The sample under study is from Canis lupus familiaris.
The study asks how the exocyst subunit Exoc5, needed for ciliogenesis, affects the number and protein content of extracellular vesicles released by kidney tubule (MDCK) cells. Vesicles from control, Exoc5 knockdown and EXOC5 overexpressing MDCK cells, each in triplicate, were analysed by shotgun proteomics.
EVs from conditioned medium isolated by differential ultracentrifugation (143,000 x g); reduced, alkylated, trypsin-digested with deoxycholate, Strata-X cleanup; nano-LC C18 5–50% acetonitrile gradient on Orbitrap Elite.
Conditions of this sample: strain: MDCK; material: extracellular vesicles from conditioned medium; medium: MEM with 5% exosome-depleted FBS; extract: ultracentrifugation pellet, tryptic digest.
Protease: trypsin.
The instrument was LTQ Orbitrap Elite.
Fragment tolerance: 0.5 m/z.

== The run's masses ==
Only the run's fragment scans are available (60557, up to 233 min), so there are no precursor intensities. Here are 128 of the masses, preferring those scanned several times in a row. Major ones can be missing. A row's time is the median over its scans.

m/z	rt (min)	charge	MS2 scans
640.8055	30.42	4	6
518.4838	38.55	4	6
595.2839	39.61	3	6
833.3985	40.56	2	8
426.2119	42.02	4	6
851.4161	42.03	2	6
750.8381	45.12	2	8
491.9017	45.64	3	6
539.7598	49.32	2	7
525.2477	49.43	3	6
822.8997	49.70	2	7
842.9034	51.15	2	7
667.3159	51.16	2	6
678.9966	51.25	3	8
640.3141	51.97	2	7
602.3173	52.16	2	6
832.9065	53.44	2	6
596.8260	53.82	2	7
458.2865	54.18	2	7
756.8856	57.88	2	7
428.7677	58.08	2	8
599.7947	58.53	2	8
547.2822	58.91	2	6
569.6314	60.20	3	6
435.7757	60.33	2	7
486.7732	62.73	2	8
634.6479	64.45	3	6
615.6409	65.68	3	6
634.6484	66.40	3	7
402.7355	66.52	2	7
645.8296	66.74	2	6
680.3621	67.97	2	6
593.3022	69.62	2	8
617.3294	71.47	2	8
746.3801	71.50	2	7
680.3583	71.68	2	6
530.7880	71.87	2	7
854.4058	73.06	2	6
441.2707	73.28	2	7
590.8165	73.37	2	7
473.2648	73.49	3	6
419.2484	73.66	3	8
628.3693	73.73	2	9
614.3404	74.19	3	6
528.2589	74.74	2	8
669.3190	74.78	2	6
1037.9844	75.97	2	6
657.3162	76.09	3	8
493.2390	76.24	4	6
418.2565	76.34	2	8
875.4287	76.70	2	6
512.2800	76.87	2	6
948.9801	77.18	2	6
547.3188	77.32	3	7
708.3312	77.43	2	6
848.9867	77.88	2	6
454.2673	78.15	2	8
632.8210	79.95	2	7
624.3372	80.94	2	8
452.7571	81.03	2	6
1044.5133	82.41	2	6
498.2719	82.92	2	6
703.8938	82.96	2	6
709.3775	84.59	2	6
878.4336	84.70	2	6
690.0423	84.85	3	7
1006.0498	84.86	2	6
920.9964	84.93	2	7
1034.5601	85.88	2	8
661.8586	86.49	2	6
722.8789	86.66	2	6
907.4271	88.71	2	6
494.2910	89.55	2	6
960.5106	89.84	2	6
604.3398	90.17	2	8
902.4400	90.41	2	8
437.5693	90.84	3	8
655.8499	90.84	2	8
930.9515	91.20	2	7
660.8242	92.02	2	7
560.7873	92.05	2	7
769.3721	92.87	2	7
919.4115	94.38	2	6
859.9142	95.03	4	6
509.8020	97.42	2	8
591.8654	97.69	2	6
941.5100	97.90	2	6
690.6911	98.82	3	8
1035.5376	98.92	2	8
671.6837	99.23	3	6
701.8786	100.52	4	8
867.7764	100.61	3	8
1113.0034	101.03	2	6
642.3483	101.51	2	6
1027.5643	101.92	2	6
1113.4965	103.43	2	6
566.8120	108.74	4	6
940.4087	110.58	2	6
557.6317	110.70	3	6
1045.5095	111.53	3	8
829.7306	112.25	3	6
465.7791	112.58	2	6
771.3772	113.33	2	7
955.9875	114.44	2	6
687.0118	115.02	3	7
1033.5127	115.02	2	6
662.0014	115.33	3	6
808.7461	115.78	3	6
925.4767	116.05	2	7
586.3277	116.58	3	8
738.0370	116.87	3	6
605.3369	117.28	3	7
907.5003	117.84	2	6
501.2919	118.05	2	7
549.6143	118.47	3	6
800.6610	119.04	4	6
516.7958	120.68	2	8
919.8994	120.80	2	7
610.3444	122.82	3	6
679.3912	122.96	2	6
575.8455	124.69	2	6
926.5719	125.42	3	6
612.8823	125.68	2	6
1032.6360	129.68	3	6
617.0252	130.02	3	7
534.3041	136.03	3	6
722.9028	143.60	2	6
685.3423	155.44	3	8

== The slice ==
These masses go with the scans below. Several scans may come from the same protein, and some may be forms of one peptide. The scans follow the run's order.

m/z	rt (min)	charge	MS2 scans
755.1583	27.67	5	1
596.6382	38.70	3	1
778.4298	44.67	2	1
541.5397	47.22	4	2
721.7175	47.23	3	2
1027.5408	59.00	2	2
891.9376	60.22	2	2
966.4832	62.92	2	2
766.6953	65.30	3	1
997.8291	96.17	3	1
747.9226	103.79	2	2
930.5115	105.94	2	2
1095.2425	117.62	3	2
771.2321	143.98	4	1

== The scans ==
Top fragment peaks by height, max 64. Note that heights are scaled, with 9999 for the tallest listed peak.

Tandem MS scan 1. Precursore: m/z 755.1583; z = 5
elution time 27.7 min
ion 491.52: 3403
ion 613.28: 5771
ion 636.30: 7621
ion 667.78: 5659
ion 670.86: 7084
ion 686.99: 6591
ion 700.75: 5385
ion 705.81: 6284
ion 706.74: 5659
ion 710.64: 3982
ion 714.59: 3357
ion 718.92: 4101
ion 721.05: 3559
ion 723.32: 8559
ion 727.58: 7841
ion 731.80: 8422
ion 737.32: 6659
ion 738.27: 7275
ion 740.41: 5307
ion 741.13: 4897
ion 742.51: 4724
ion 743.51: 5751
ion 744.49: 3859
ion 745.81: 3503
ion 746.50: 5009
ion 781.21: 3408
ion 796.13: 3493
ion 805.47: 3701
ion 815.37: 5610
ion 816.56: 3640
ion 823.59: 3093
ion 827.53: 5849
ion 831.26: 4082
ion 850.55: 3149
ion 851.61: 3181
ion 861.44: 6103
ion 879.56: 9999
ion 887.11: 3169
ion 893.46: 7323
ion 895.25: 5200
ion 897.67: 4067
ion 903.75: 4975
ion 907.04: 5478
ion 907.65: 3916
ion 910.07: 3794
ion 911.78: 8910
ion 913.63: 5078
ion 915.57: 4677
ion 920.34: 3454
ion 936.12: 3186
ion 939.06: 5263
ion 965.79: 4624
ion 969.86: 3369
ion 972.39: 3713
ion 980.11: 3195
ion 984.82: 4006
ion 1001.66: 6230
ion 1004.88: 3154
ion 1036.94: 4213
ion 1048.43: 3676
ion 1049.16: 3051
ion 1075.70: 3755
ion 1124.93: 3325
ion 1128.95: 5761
Assigned peaks: none made
Best hit: no reliable match

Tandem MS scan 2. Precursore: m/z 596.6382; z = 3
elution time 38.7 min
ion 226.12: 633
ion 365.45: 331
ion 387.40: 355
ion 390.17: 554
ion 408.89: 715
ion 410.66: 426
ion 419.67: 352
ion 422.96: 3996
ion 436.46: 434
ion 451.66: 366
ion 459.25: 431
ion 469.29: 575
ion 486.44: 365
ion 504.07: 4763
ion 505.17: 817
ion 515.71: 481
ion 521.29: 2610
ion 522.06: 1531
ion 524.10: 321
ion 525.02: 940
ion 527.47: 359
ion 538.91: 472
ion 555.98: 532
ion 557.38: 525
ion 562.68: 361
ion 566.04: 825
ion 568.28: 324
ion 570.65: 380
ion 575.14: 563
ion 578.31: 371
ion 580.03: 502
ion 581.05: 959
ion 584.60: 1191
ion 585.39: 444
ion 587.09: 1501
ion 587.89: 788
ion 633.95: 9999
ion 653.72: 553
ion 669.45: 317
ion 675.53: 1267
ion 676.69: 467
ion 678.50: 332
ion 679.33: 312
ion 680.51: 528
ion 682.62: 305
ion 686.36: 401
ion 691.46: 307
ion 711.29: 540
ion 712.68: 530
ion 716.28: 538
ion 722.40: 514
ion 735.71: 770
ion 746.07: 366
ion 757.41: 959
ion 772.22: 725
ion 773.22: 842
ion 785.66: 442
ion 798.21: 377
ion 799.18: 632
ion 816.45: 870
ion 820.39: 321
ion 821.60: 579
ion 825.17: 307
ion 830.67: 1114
Assigned peaks:
816.45	y7
521.29	y9(2+)
633.95	y11(2+)
773.22	y13(2+)
830.67	y14(2+)
422.96	b7(2+)
504.07	b4-H2O
505.17	b4-H2O 13C
Best hit: QDYDPKPKPSNEITR (almost certain)
Source protein: Cordon-bleu ubiquitin-like domain-containing protein (A0A8C0TMM2)

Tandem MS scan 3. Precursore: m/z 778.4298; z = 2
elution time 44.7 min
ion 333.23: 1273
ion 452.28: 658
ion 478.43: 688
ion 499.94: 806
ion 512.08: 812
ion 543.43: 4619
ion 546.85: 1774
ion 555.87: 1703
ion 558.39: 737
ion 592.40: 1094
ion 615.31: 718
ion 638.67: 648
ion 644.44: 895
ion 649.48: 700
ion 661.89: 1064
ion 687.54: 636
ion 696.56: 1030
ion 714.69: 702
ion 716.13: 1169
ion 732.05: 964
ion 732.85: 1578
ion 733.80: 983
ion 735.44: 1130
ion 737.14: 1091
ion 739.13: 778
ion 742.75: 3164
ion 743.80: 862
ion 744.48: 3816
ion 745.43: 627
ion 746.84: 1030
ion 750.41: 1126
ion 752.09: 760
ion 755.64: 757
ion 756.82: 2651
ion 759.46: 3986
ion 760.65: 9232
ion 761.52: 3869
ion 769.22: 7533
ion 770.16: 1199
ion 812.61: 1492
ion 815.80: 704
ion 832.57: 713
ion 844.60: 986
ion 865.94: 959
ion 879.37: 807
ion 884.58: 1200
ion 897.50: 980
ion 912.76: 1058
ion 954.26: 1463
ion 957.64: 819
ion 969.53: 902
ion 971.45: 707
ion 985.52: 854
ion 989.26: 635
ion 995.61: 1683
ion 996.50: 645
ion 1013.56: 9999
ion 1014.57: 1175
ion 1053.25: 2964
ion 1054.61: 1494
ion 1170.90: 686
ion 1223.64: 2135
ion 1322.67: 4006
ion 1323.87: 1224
Assigned peaks:
333.23	y3
543.43	y5
644.44	y6
812.61	y8
744.48	b7
1013.56	b10
555.87	b11(2+)
1223.64	b12
1322.67	b13
995.61	b10-H2O
558.39	a5
769.22	p-H2O(2+)
745.43	b7 13C
1014.57	b10 13C
Best hit: REQTASAPATPLVSK (highly likely)
Source protein: Cordon-bleu ubiquitin-like domain-containing protein (A0A8C0TMM2)

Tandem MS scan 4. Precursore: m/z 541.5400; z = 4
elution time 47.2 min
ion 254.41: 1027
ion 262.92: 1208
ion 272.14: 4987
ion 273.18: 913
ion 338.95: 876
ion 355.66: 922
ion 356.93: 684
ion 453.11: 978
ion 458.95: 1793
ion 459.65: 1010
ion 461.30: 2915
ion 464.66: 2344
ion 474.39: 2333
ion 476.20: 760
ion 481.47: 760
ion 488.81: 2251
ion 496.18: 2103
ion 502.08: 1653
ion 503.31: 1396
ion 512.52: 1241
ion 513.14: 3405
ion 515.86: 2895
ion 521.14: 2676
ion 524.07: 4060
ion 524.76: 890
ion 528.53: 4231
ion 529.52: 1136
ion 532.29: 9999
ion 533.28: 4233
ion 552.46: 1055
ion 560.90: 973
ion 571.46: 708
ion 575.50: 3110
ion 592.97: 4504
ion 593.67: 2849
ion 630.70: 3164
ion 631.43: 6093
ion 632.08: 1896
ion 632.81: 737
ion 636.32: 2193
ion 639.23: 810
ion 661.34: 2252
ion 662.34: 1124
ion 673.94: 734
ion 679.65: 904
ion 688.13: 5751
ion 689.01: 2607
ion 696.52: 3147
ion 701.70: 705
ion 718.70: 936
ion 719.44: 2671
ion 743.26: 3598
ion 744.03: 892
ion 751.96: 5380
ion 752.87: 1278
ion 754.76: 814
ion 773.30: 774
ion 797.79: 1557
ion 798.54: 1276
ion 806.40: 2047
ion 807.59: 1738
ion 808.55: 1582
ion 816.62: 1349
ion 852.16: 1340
Assigned peaks:
461.30	y3
532.29	y4
661.34	y5
481.47	y8(2+)
806.40	y15(2+)
552.46	b5
476.20	b9(2+)
688.13	b14(2+)
751.96	b15(2+)
816.62	b16(2+)
852.16	b17(2+)
592.97	b12-H2O(2+)
630.70	b13(2+) or b18(3+)
533.28	y4 13C
662.34	y5 13C
Best hit: KKPVVSAQLHGGGDQEAWQK (almost certain)
Source protein: Cytosol aminopeptidase (LAP3, A0A8C0M6L4)

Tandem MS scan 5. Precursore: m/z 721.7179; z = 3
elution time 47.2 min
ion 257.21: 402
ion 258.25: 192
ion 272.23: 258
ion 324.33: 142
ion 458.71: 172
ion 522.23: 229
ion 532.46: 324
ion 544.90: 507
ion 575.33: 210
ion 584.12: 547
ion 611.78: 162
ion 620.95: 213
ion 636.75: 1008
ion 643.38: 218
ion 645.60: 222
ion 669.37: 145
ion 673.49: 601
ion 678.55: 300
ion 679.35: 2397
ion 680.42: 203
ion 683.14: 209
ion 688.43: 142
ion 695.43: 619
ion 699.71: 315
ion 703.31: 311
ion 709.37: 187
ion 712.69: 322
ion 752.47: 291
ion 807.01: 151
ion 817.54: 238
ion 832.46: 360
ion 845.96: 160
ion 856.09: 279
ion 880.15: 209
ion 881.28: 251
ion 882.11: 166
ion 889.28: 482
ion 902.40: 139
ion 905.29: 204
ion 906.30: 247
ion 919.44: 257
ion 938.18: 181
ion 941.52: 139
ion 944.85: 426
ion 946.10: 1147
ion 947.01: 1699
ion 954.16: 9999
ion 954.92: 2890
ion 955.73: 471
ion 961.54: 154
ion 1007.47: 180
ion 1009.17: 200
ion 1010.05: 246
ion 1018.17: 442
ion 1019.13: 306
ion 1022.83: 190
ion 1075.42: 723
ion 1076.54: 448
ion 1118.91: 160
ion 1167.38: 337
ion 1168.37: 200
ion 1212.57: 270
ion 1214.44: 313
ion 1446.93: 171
Assigned peaks:
1075.42	y10
1212.57	y11
856.09	y16(2+)
954.16	y18(2+)
636.75	y18(3+)
1018.17	y19(2+)
257.21	b2
643.38	y5-H2O
1076.54	y10 13C
Best hit: KKPVVSAQLHGGGDQEAWQK (almost certain)
Source protein: Cytosol aminopeptidase (LAP3, A0A8C0M6L4)

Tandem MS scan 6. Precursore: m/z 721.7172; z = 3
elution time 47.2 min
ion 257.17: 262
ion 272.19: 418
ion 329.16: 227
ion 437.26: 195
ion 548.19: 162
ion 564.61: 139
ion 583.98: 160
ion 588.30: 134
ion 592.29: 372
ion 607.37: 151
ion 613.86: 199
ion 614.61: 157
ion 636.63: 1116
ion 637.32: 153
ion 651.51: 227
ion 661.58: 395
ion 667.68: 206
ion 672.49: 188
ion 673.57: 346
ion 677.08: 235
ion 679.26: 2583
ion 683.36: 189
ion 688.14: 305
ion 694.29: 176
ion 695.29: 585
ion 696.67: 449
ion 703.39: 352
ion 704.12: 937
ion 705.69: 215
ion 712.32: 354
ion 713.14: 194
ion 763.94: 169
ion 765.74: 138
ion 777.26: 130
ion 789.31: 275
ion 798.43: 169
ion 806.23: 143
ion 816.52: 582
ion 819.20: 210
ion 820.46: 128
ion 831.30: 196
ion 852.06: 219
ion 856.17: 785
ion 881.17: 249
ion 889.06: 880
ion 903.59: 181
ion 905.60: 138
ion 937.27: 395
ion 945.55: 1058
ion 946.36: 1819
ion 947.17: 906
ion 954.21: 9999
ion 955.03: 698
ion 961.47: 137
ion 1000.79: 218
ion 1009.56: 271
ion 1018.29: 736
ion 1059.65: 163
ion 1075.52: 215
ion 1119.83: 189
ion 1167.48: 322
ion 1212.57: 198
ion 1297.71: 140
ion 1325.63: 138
Same neutral mass as scan 4, in a different charge state and at about the same time. Recurring here: that scan's b14(2+), b16(2+) and b17(2+).
Assigned peaks:
789.31	y6
1075.52	y10
856.17	y16(2+)
954.21	y18(2+)
636.63	y18(3+)
257.17	b2
688.14	b14(2+)
816.52	b16(2+)
852.06	b17(2+)
Best hit: KKPVVSAQLHGGGDQEAWQK (almost certain)
Source protein: Cytosol aminopeptidase (LAP3, A0A8C0M6L4)

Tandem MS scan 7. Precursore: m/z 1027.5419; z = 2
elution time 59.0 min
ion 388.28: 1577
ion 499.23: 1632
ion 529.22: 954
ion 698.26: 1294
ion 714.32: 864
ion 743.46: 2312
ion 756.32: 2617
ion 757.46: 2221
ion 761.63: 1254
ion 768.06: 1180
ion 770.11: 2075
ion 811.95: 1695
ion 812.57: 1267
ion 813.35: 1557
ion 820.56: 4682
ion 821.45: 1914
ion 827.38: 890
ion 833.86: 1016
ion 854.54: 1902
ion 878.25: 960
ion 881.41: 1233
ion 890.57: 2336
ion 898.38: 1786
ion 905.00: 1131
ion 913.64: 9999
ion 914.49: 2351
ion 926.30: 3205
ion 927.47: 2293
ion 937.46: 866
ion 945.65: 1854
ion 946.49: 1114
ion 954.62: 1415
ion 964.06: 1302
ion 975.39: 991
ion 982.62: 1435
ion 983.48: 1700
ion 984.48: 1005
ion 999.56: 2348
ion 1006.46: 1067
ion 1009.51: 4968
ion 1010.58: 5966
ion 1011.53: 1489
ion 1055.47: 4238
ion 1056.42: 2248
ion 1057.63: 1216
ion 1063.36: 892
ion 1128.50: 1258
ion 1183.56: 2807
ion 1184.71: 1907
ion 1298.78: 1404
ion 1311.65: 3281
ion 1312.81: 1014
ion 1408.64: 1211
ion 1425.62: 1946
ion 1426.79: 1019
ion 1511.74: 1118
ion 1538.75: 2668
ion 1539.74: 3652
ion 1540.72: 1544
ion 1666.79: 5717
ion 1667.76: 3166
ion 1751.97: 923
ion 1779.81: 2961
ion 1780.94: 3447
Assigned peaks:
388.28	y3
743.46	y6
999.56	y8
1128.50	y9
1298.78	y11
1426.79	y12
820.56	y14(2+)
913.64	y16(2+)
756.32	b7
813.35	b8
926.30	b9
1055.47	b10
1183.56	b11
1311.65	b12
1425.62	b13
1538.75	b14
1666.79	b15
833.86	b15(2+)
1779.81	b16
890.57	b16(2+)
954.62	b17(2+)
499.23	y4-NH3
854.54	y7-NH3
1408.64	b13-NH3
927.47	b9 13C
1056.42	b10 13C
1184.71	b11 13C
1312.81	b12 13C
1667.76	b15 13C
1780.94	b16 13C
Best hit: VEADRGQGLEQQNLQLQK (almost certain)
Source protein: Cingulin (CGN, A7YH32)

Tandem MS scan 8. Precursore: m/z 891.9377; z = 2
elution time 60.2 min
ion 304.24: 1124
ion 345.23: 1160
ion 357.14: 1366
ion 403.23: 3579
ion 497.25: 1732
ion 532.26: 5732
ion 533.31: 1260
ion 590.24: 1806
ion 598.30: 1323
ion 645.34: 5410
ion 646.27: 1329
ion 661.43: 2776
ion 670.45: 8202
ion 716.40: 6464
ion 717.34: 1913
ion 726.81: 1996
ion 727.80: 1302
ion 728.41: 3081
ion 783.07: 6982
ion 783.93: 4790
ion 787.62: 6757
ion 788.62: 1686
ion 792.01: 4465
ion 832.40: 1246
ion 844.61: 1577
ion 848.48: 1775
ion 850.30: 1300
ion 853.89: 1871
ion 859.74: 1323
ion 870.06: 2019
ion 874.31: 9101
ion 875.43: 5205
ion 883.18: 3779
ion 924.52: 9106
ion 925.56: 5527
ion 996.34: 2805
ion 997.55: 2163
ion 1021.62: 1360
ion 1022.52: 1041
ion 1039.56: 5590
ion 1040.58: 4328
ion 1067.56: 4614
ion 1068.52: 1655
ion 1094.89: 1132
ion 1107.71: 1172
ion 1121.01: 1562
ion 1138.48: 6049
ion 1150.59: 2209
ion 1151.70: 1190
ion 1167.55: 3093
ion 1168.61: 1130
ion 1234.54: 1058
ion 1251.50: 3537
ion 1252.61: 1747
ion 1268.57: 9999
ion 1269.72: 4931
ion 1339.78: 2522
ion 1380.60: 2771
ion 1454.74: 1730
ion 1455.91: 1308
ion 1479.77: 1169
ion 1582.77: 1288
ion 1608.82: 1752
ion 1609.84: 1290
Assigned peaks:
304.24	y2
403.23	y3
532.26	y4
645.34	y5
716.40	y6
924.52	y8
1039.56	y9
1167.55	y10
1268.57	y11
1339.78	y12
670.45	y12(2+)
1454.74	y13
1582.77	y14
792.01	y14(2+)
848.48	y15(2+)
996.34	b9
1067.56	b10
1138.48	b11
1251.50	b12
1380.60	b13
1479.77	b14
1608.82	b15
1150.59	y10-NH3
661.43	y12-H2O(2+)
497.25	b5-H2O
598.30	b6-H2O
1234.54	b12-NH3
883.18	p-H2O(2+)
533.31	y4 13C
646.27	y5 13C
717.34	y6 13C
925.56	y8 13C
1040.58	y9 13C
1068.52	b10 13C
1151.70	y10-NH3 13C
1168.61	y10 13C
1252.61	b12 13C
1269.72	y11 13C
1455.91	y13 13C
1609.84	b15 13C
Best hit: SIQDATQDHAALEVER (almost certain)
Source protein: Cingulin (CGN, A7YH32)

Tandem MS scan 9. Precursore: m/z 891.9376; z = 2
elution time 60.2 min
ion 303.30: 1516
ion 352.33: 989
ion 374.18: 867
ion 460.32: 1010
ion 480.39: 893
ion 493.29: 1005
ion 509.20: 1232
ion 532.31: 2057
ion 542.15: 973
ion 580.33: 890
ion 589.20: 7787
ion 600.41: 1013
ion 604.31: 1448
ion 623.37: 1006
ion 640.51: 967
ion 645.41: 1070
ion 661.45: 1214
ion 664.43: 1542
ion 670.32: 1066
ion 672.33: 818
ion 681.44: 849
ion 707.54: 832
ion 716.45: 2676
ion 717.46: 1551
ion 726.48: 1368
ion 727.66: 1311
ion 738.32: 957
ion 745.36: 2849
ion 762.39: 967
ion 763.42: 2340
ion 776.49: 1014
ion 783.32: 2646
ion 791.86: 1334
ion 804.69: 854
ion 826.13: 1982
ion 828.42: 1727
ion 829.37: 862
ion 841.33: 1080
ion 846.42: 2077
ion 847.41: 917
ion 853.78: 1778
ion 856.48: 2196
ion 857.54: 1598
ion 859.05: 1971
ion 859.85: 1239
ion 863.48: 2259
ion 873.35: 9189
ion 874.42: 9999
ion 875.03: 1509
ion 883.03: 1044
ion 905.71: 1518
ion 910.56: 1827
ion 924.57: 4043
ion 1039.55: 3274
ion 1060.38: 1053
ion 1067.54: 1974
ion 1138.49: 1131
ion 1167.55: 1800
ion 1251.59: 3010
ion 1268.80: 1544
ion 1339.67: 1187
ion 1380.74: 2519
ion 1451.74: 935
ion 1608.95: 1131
The same precursor as scan 8 and at about the same time. Shared peaks include that scan's y6, y8, y9, y10, y11, y12, y12(2+) and y14(2+).
Assigned peaks:
532.31	y4
645.41	y5
716.45	y6
924.57	y8
1039.55	y9
1167.55	y10
1268.80	y11
1339.67	y12
670.32	y12(2+)
791.86	y14(2+)
1067.54	b10
1138.49	b11
1251.59	b12
1380.74	b13
726.48	b7-H2O
841.33	b8-H2O
1451.74	a14
883.03	p-H2O(2+)
717.46	y6 13C
Best hit: SIQDATQDHAALEVER (almost certain)
Source protein: Cingulin (CGN, A7YH32)

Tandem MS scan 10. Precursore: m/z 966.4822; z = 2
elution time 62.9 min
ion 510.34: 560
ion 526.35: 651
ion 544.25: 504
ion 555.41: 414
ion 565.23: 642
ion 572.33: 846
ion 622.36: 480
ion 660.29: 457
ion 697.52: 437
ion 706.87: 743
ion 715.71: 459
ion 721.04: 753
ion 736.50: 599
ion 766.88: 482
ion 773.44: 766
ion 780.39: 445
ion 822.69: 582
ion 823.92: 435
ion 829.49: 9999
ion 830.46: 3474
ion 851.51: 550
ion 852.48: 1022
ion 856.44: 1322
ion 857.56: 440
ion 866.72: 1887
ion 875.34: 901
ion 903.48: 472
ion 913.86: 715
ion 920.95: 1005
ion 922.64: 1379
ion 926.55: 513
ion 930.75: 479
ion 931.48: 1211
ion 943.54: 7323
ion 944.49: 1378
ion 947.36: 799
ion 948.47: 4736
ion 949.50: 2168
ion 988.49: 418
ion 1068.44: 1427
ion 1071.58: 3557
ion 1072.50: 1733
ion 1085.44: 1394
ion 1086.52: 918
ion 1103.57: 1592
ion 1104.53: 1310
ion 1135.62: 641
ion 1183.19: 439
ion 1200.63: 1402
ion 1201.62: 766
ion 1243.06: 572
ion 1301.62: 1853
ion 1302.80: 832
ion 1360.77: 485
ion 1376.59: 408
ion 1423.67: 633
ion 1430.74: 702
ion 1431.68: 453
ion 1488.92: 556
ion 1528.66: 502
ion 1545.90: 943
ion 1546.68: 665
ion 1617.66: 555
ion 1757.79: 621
Assigned peaks:
572.33	y6
829.49	y8
943.54	y9
1071.58	y10
1301.62	y12
1430.74	y13
1545.90	y14
866.72	y16(2+)
1103.57	b10
1360.77	b12
1757.79	b17
555.41	y6-NH3
926.55	y9-NH3
1085.44	b10-H2O
1200.63	y11 or b11
830.46	y8 13C
944.49	y9 13C
1072.50	y10 13C
1104.53	b10 13C
1302.80	y12 13C
1431.68	y13 13C
Best hit: SLSVDETEKNPC[+57.0215]GAGIVR (almost certain)
Source protein: Cordon-bleu ubiquitin-like domain-containing protein (A0A8C0TMM2)

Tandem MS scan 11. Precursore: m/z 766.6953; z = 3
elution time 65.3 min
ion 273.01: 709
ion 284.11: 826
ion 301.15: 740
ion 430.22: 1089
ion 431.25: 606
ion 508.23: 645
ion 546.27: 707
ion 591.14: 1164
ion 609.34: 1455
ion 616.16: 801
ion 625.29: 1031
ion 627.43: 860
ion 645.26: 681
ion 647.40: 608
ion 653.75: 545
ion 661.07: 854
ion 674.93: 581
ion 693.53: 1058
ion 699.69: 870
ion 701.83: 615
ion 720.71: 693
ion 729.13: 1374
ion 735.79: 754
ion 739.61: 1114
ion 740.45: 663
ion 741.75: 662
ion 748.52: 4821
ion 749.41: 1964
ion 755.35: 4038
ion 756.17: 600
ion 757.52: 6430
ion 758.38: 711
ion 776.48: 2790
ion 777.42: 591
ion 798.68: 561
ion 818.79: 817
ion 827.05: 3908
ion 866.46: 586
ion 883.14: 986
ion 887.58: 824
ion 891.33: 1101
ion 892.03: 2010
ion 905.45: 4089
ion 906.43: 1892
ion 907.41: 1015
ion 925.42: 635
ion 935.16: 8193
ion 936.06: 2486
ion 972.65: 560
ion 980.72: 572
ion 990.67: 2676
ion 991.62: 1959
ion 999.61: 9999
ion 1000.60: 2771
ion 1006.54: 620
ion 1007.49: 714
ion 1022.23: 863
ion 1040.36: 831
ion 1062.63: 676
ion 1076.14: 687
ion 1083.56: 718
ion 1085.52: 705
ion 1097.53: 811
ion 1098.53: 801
Assigned peaks:
925.42	y8
1040.36	y9
699.69	y12(2+)
776.48	y14(2+)
827.05	y15(2+)
891.33	y16(2+)
935.16	y17(2+)
999.61	y18(2+)
301.15	b2
430.22	b3
284.11	b2-NH3
Best hit: NWESETPGNKDDQEIHTLGK (almost certain)
Source protein: Cordon-bleu ubiquitin-like domain-containing protein (A0A8C0TMM2)

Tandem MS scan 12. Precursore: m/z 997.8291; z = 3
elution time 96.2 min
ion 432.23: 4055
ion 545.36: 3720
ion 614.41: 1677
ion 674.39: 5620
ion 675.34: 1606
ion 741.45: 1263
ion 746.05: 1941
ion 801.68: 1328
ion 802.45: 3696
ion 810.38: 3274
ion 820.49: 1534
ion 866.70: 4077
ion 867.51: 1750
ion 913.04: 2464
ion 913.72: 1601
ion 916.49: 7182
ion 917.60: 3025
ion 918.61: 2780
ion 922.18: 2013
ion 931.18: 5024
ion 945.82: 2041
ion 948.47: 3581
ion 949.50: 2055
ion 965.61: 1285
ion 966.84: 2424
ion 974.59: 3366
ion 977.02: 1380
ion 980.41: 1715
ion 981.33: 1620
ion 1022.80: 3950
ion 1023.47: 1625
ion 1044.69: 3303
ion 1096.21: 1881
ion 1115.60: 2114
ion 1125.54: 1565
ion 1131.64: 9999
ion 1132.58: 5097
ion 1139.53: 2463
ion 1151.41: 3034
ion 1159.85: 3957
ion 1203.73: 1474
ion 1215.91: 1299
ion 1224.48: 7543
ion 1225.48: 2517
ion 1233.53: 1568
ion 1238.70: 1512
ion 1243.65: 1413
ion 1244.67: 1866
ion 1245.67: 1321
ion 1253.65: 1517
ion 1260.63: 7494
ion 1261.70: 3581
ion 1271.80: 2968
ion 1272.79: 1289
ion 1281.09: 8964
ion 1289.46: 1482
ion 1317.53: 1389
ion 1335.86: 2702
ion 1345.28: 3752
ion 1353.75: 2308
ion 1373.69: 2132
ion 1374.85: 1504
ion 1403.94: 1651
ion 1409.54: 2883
Assigned peaks:
432.23	y3
545.36	y4
674.39	y5
802.45	y6
916.49	y7
1044.69	y8
1131.64	y9
1260.63	y10
1373.69	y11
1022.80	y18(2+)
1317.53	y23(2+)
820.49	b8
948.47	b9
1203.73	b12
746.05	b15(2+)
810.38	b16(2+)
866.70	b17(2+)
931.18	b18(2+)
1159.85	b22(2+)
1281.09	b24(2+)
1409.54	b26(2+)
1115.60	b11-NH3
1271.80	b24-H2O(2+)
1335.86	b25-H2O(2+)
922.18	b18-H2O(2+) or y16-NH3(2+)
1224.48	y21(2+) or b23(2+)
1243.65	y22-H2O(2+) or y10-NH3
675.34	y5 13C
917.60	y7 13C
949.50	b9 13C
1261.70	y10 13C
1374.85	y11 13C
Best hit: LASSEGFQKPSASLSQLESQNQELQER (almost certain)
Source protein: Cingulin (CGN, A7YH32)

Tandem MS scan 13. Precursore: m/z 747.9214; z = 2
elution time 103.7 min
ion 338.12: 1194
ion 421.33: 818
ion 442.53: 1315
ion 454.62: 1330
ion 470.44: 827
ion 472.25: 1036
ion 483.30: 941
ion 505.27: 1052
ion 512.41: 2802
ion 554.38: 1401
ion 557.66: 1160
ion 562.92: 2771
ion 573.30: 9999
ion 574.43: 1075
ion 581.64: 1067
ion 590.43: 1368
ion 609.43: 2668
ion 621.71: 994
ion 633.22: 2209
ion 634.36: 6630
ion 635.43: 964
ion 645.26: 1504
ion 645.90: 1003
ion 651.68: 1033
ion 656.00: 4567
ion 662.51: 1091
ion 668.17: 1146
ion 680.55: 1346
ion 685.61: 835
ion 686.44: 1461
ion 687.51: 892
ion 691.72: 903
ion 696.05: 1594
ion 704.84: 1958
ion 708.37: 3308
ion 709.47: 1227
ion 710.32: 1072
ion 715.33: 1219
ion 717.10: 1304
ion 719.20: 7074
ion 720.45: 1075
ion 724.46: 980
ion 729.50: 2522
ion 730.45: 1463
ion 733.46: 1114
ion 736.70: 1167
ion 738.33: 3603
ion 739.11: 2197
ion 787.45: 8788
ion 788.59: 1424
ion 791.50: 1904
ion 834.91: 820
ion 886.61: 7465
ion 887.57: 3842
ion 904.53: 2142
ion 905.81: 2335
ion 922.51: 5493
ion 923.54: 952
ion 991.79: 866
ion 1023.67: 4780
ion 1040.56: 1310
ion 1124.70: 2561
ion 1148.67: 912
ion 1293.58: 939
Assigned peaks:
573.30	y5
686.44	y6
787.45	y7
886.61	y8
1023.67	y9
512.41	y9(2+)
1124.70	y10
562.92	y10(2+)
656.00	y11(2+)
472.25	b4
609.43	b5
708.37	b6
922.51	b8
1148.67	b10
791.50	b7-H2O
904.53	b8-H2O
574.43	y5 13C
709.47	b6 13C
788.59	y7 13C
887.57	y8 13C
923.54	b8 13C
Best hit: IAWTHVTIPESLK (almost certain)
Source protein: Toll-interacting protein (TOLLIP, A0A8P0TL06)

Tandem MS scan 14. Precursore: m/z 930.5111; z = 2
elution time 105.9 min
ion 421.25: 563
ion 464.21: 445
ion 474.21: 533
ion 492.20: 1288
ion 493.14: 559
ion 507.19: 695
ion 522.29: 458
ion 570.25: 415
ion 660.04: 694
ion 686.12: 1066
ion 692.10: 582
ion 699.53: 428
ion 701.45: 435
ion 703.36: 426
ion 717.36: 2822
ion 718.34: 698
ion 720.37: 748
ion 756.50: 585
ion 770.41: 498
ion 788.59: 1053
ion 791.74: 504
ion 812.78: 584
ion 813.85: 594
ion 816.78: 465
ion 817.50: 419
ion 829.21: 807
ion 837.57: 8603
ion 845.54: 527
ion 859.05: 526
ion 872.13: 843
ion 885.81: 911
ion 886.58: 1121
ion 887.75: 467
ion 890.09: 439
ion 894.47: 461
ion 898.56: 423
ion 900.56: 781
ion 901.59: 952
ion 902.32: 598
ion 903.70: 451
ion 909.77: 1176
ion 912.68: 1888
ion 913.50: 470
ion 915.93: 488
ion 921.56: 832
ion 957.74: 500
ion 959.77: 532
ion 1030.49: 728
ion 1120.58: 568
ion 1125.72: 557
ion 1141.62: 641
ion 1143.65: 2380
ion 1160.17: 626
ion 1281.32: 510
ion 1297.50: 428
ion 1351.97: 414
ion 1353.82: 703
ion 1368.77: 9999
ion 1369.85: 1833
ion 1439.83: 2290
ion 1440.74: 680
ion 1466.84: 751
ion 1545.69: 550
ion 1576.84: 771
Assigned peaks:
507.19	y4
717.36	y6
788.59	y7
901.59	y8
1030.49	y9
1368.77	y12
1439.83	y13
720.37	y13(2+)
1576.84	y14
837.57	y15(2+)
421.25	b4
492.20	b5
1143.65	b11
1353.82	b13
1466.84	b14
699.53	y6-H2O
770.41	y7-H2O
1141.62	y10-NH3
872.13	y16-H2O(2+)
474.21	b5-H2O
1125.72	b11-H2O
464.21	a5
921.56	p-H2O(2+)
493.14	b5 13C
718.34	y6 13C
1369.85	y12 13C
1440.74	y13 13C
Best hit: VSPHAPLQELAPIIC[+57.0215]SK (almost certain)
Source protein: Cordon-bleu ubiquitin-like domain-containing protein (A0A8C0TMM2)

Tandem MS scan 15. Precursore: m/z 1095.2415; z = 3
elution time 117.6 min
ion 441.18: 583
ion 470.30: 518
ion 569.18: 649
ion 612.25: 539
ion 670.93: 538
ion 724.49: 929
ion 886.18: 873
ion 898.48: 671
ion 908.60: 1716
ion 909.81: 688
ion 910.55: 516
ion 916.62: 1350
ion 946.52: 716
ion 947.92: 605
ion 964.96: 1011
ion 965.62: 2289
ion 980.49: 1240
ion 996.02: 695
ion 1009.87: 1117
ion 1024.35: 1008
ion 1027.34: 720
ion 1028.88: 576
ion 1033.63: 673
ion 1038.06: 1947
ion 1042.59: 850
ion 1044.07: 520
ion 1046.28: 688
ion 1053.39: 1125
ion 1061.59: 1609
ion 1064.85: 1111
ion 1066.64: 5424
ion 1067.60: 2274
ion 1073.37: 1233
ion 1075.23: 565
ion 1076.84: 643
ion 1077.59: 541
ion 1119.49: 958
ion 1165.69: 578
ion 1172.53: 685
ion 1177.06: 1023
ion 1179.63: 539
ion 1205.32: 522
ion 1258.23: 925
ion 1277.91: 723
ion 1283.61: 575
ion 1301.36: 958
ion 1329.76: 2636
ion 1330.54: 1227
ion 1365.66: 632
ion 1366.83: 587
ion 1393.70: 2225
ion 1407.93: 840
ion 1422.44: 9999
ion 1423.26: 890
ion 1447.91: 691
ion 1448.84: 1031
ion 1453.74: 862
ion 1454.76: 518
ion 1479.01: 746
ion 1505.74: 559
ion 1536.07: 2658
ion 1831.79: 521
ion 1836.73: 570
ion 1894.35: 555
Assigned peaks:
470.30	y4
908.60	y8
965.62	y9
1066.64	y10
1165.69	y11
1447.91	y14
724.49	y14(2+)
916.62	y18(2+)
1038.06	y20(2+)
1119.49	y21(2+)
1301.36	y24(2+)
1329.76	y25(2+)
1393.70	y27(2+)
1422.44	y28(2+)
1479.01	y29(2+)
1536.07	y30(2+)
1024.35	y30(3+)
441.18	b4
1836.73	b18
996.02	b20(2+)
1407.93	b28(2+)
1505.74	b30(2+)
1179.63	b24-H2O(2+)
980.49	y19(2+) or y29-H2O(3+)
1067.60	y10 13C
Best hit: [+57.0215]-GVNIGGAGSYIYDKPSAEGPQVTGPIEVPVVR (about even)
Source protein: Cysteine-rich protein 2 (CRIP2, A0A8I3PJD0), if the peptide is right

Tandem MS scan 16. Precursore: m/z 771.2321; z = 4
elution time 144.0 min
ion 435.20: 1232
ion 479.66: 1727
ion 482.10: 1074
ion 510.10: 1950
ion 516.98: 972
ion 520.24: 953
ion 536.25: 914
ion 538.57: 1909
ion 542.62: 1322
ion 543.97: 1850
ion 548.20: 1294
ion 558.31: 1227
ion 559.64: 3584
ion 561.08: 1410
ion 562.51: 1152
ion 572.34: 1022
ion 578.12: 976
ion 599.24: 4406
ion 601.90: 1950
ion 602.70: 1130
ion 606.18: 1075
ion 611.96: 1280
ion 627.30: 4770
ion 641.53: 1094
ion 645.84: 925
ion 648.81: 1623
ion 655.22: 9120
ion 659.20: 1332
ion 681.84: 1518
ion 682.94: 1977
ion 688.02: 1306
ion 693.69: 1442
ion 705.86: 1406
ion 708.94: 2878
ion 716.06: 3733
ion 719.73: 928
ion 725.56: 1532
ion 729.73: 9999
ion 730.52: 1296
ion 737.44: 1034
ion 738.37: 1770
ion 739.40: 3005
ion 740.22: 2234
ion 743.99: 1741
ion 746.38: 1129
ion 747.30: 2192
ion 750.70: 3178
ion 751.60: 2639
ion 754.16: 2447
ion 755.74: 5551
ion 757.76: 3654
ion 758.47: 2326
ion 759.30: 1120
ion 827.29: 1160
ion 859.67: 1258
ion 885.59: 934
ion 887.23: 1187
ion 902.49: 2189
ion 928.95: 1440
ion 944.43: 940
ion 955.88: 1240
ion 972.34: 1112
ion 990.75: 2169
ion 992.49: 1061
Assigned peaks: none made
Best hit: none found

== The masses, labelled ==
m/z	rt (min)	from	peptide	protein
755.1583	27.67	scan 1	unknown	-
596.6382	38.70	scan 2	QDYDPKPKPSNEITR	Cordon-bleu ubiquitin-like domain-containing protein (A0A8C0TMM2)
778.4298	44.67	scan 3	REQTASAPATPLVSK	Cordon-bleu ubiquitin-like domain-containing protein (A0A8C0TMM2)
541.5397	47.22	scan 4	KKPVVSAQLHGGGDQEAWQK	LAP3
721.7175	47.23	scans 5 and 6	KKPVVSAQLHGGGDQEAWQK	LAP3
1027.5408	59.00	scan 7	VEADRGQGLEQQNLQLQK	CGN
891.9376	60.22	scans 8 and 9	SIQDATQDHAALEVER	CGN
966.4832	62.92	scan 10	SLSVDETEKNPC[+57.0215]GAGIVR	Cordon-bleu ubiquitin-like domain-containing protein (A0A8C0TMM2)
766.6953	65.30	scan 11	NWESETPGNKDDQEIHTLGK	Cordon-bleu ubiquitin-like domain-containing protein (A0A8C0TMM2)
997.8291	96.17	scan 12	LASSEGFQKPSASLSQLESQNQELQER	CGN
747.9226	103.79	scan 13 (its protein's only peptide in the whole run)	IAWTHVTIPESLK	TOLLIP (rests on one peptide)
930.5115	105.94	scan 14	VSPHAPLQELAPIIC[+57.0215]SK	Cordon-bleu ubiquitin-like domain-containing protein (A0A8C0TMM2)
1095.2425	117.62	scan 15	[+57.0215]-GVNIGGAGSYIYDKPSAEGPQVTGPIEVPVVR (uncertain)	CRIP2, if the peptide is right
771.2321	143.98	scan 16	unknown	-

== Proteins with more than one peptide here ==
- Scans 2, 3, 10, 11 and 14: 5 peptides of Cordon-bleu ubiquitin-like domain-containing protein (A0A8C0TMM2). These scans cover residues 371-387, 472-486, 545-562, 970-984 and 1008-1027 of its 1391 residues.
- Scans 7, 8, 9 and 12: 3 peptides of Cingulin (CGN, A7YH32). These scans cover residues 529-544, 665-682 and 1028-1054 of its 1196 residues.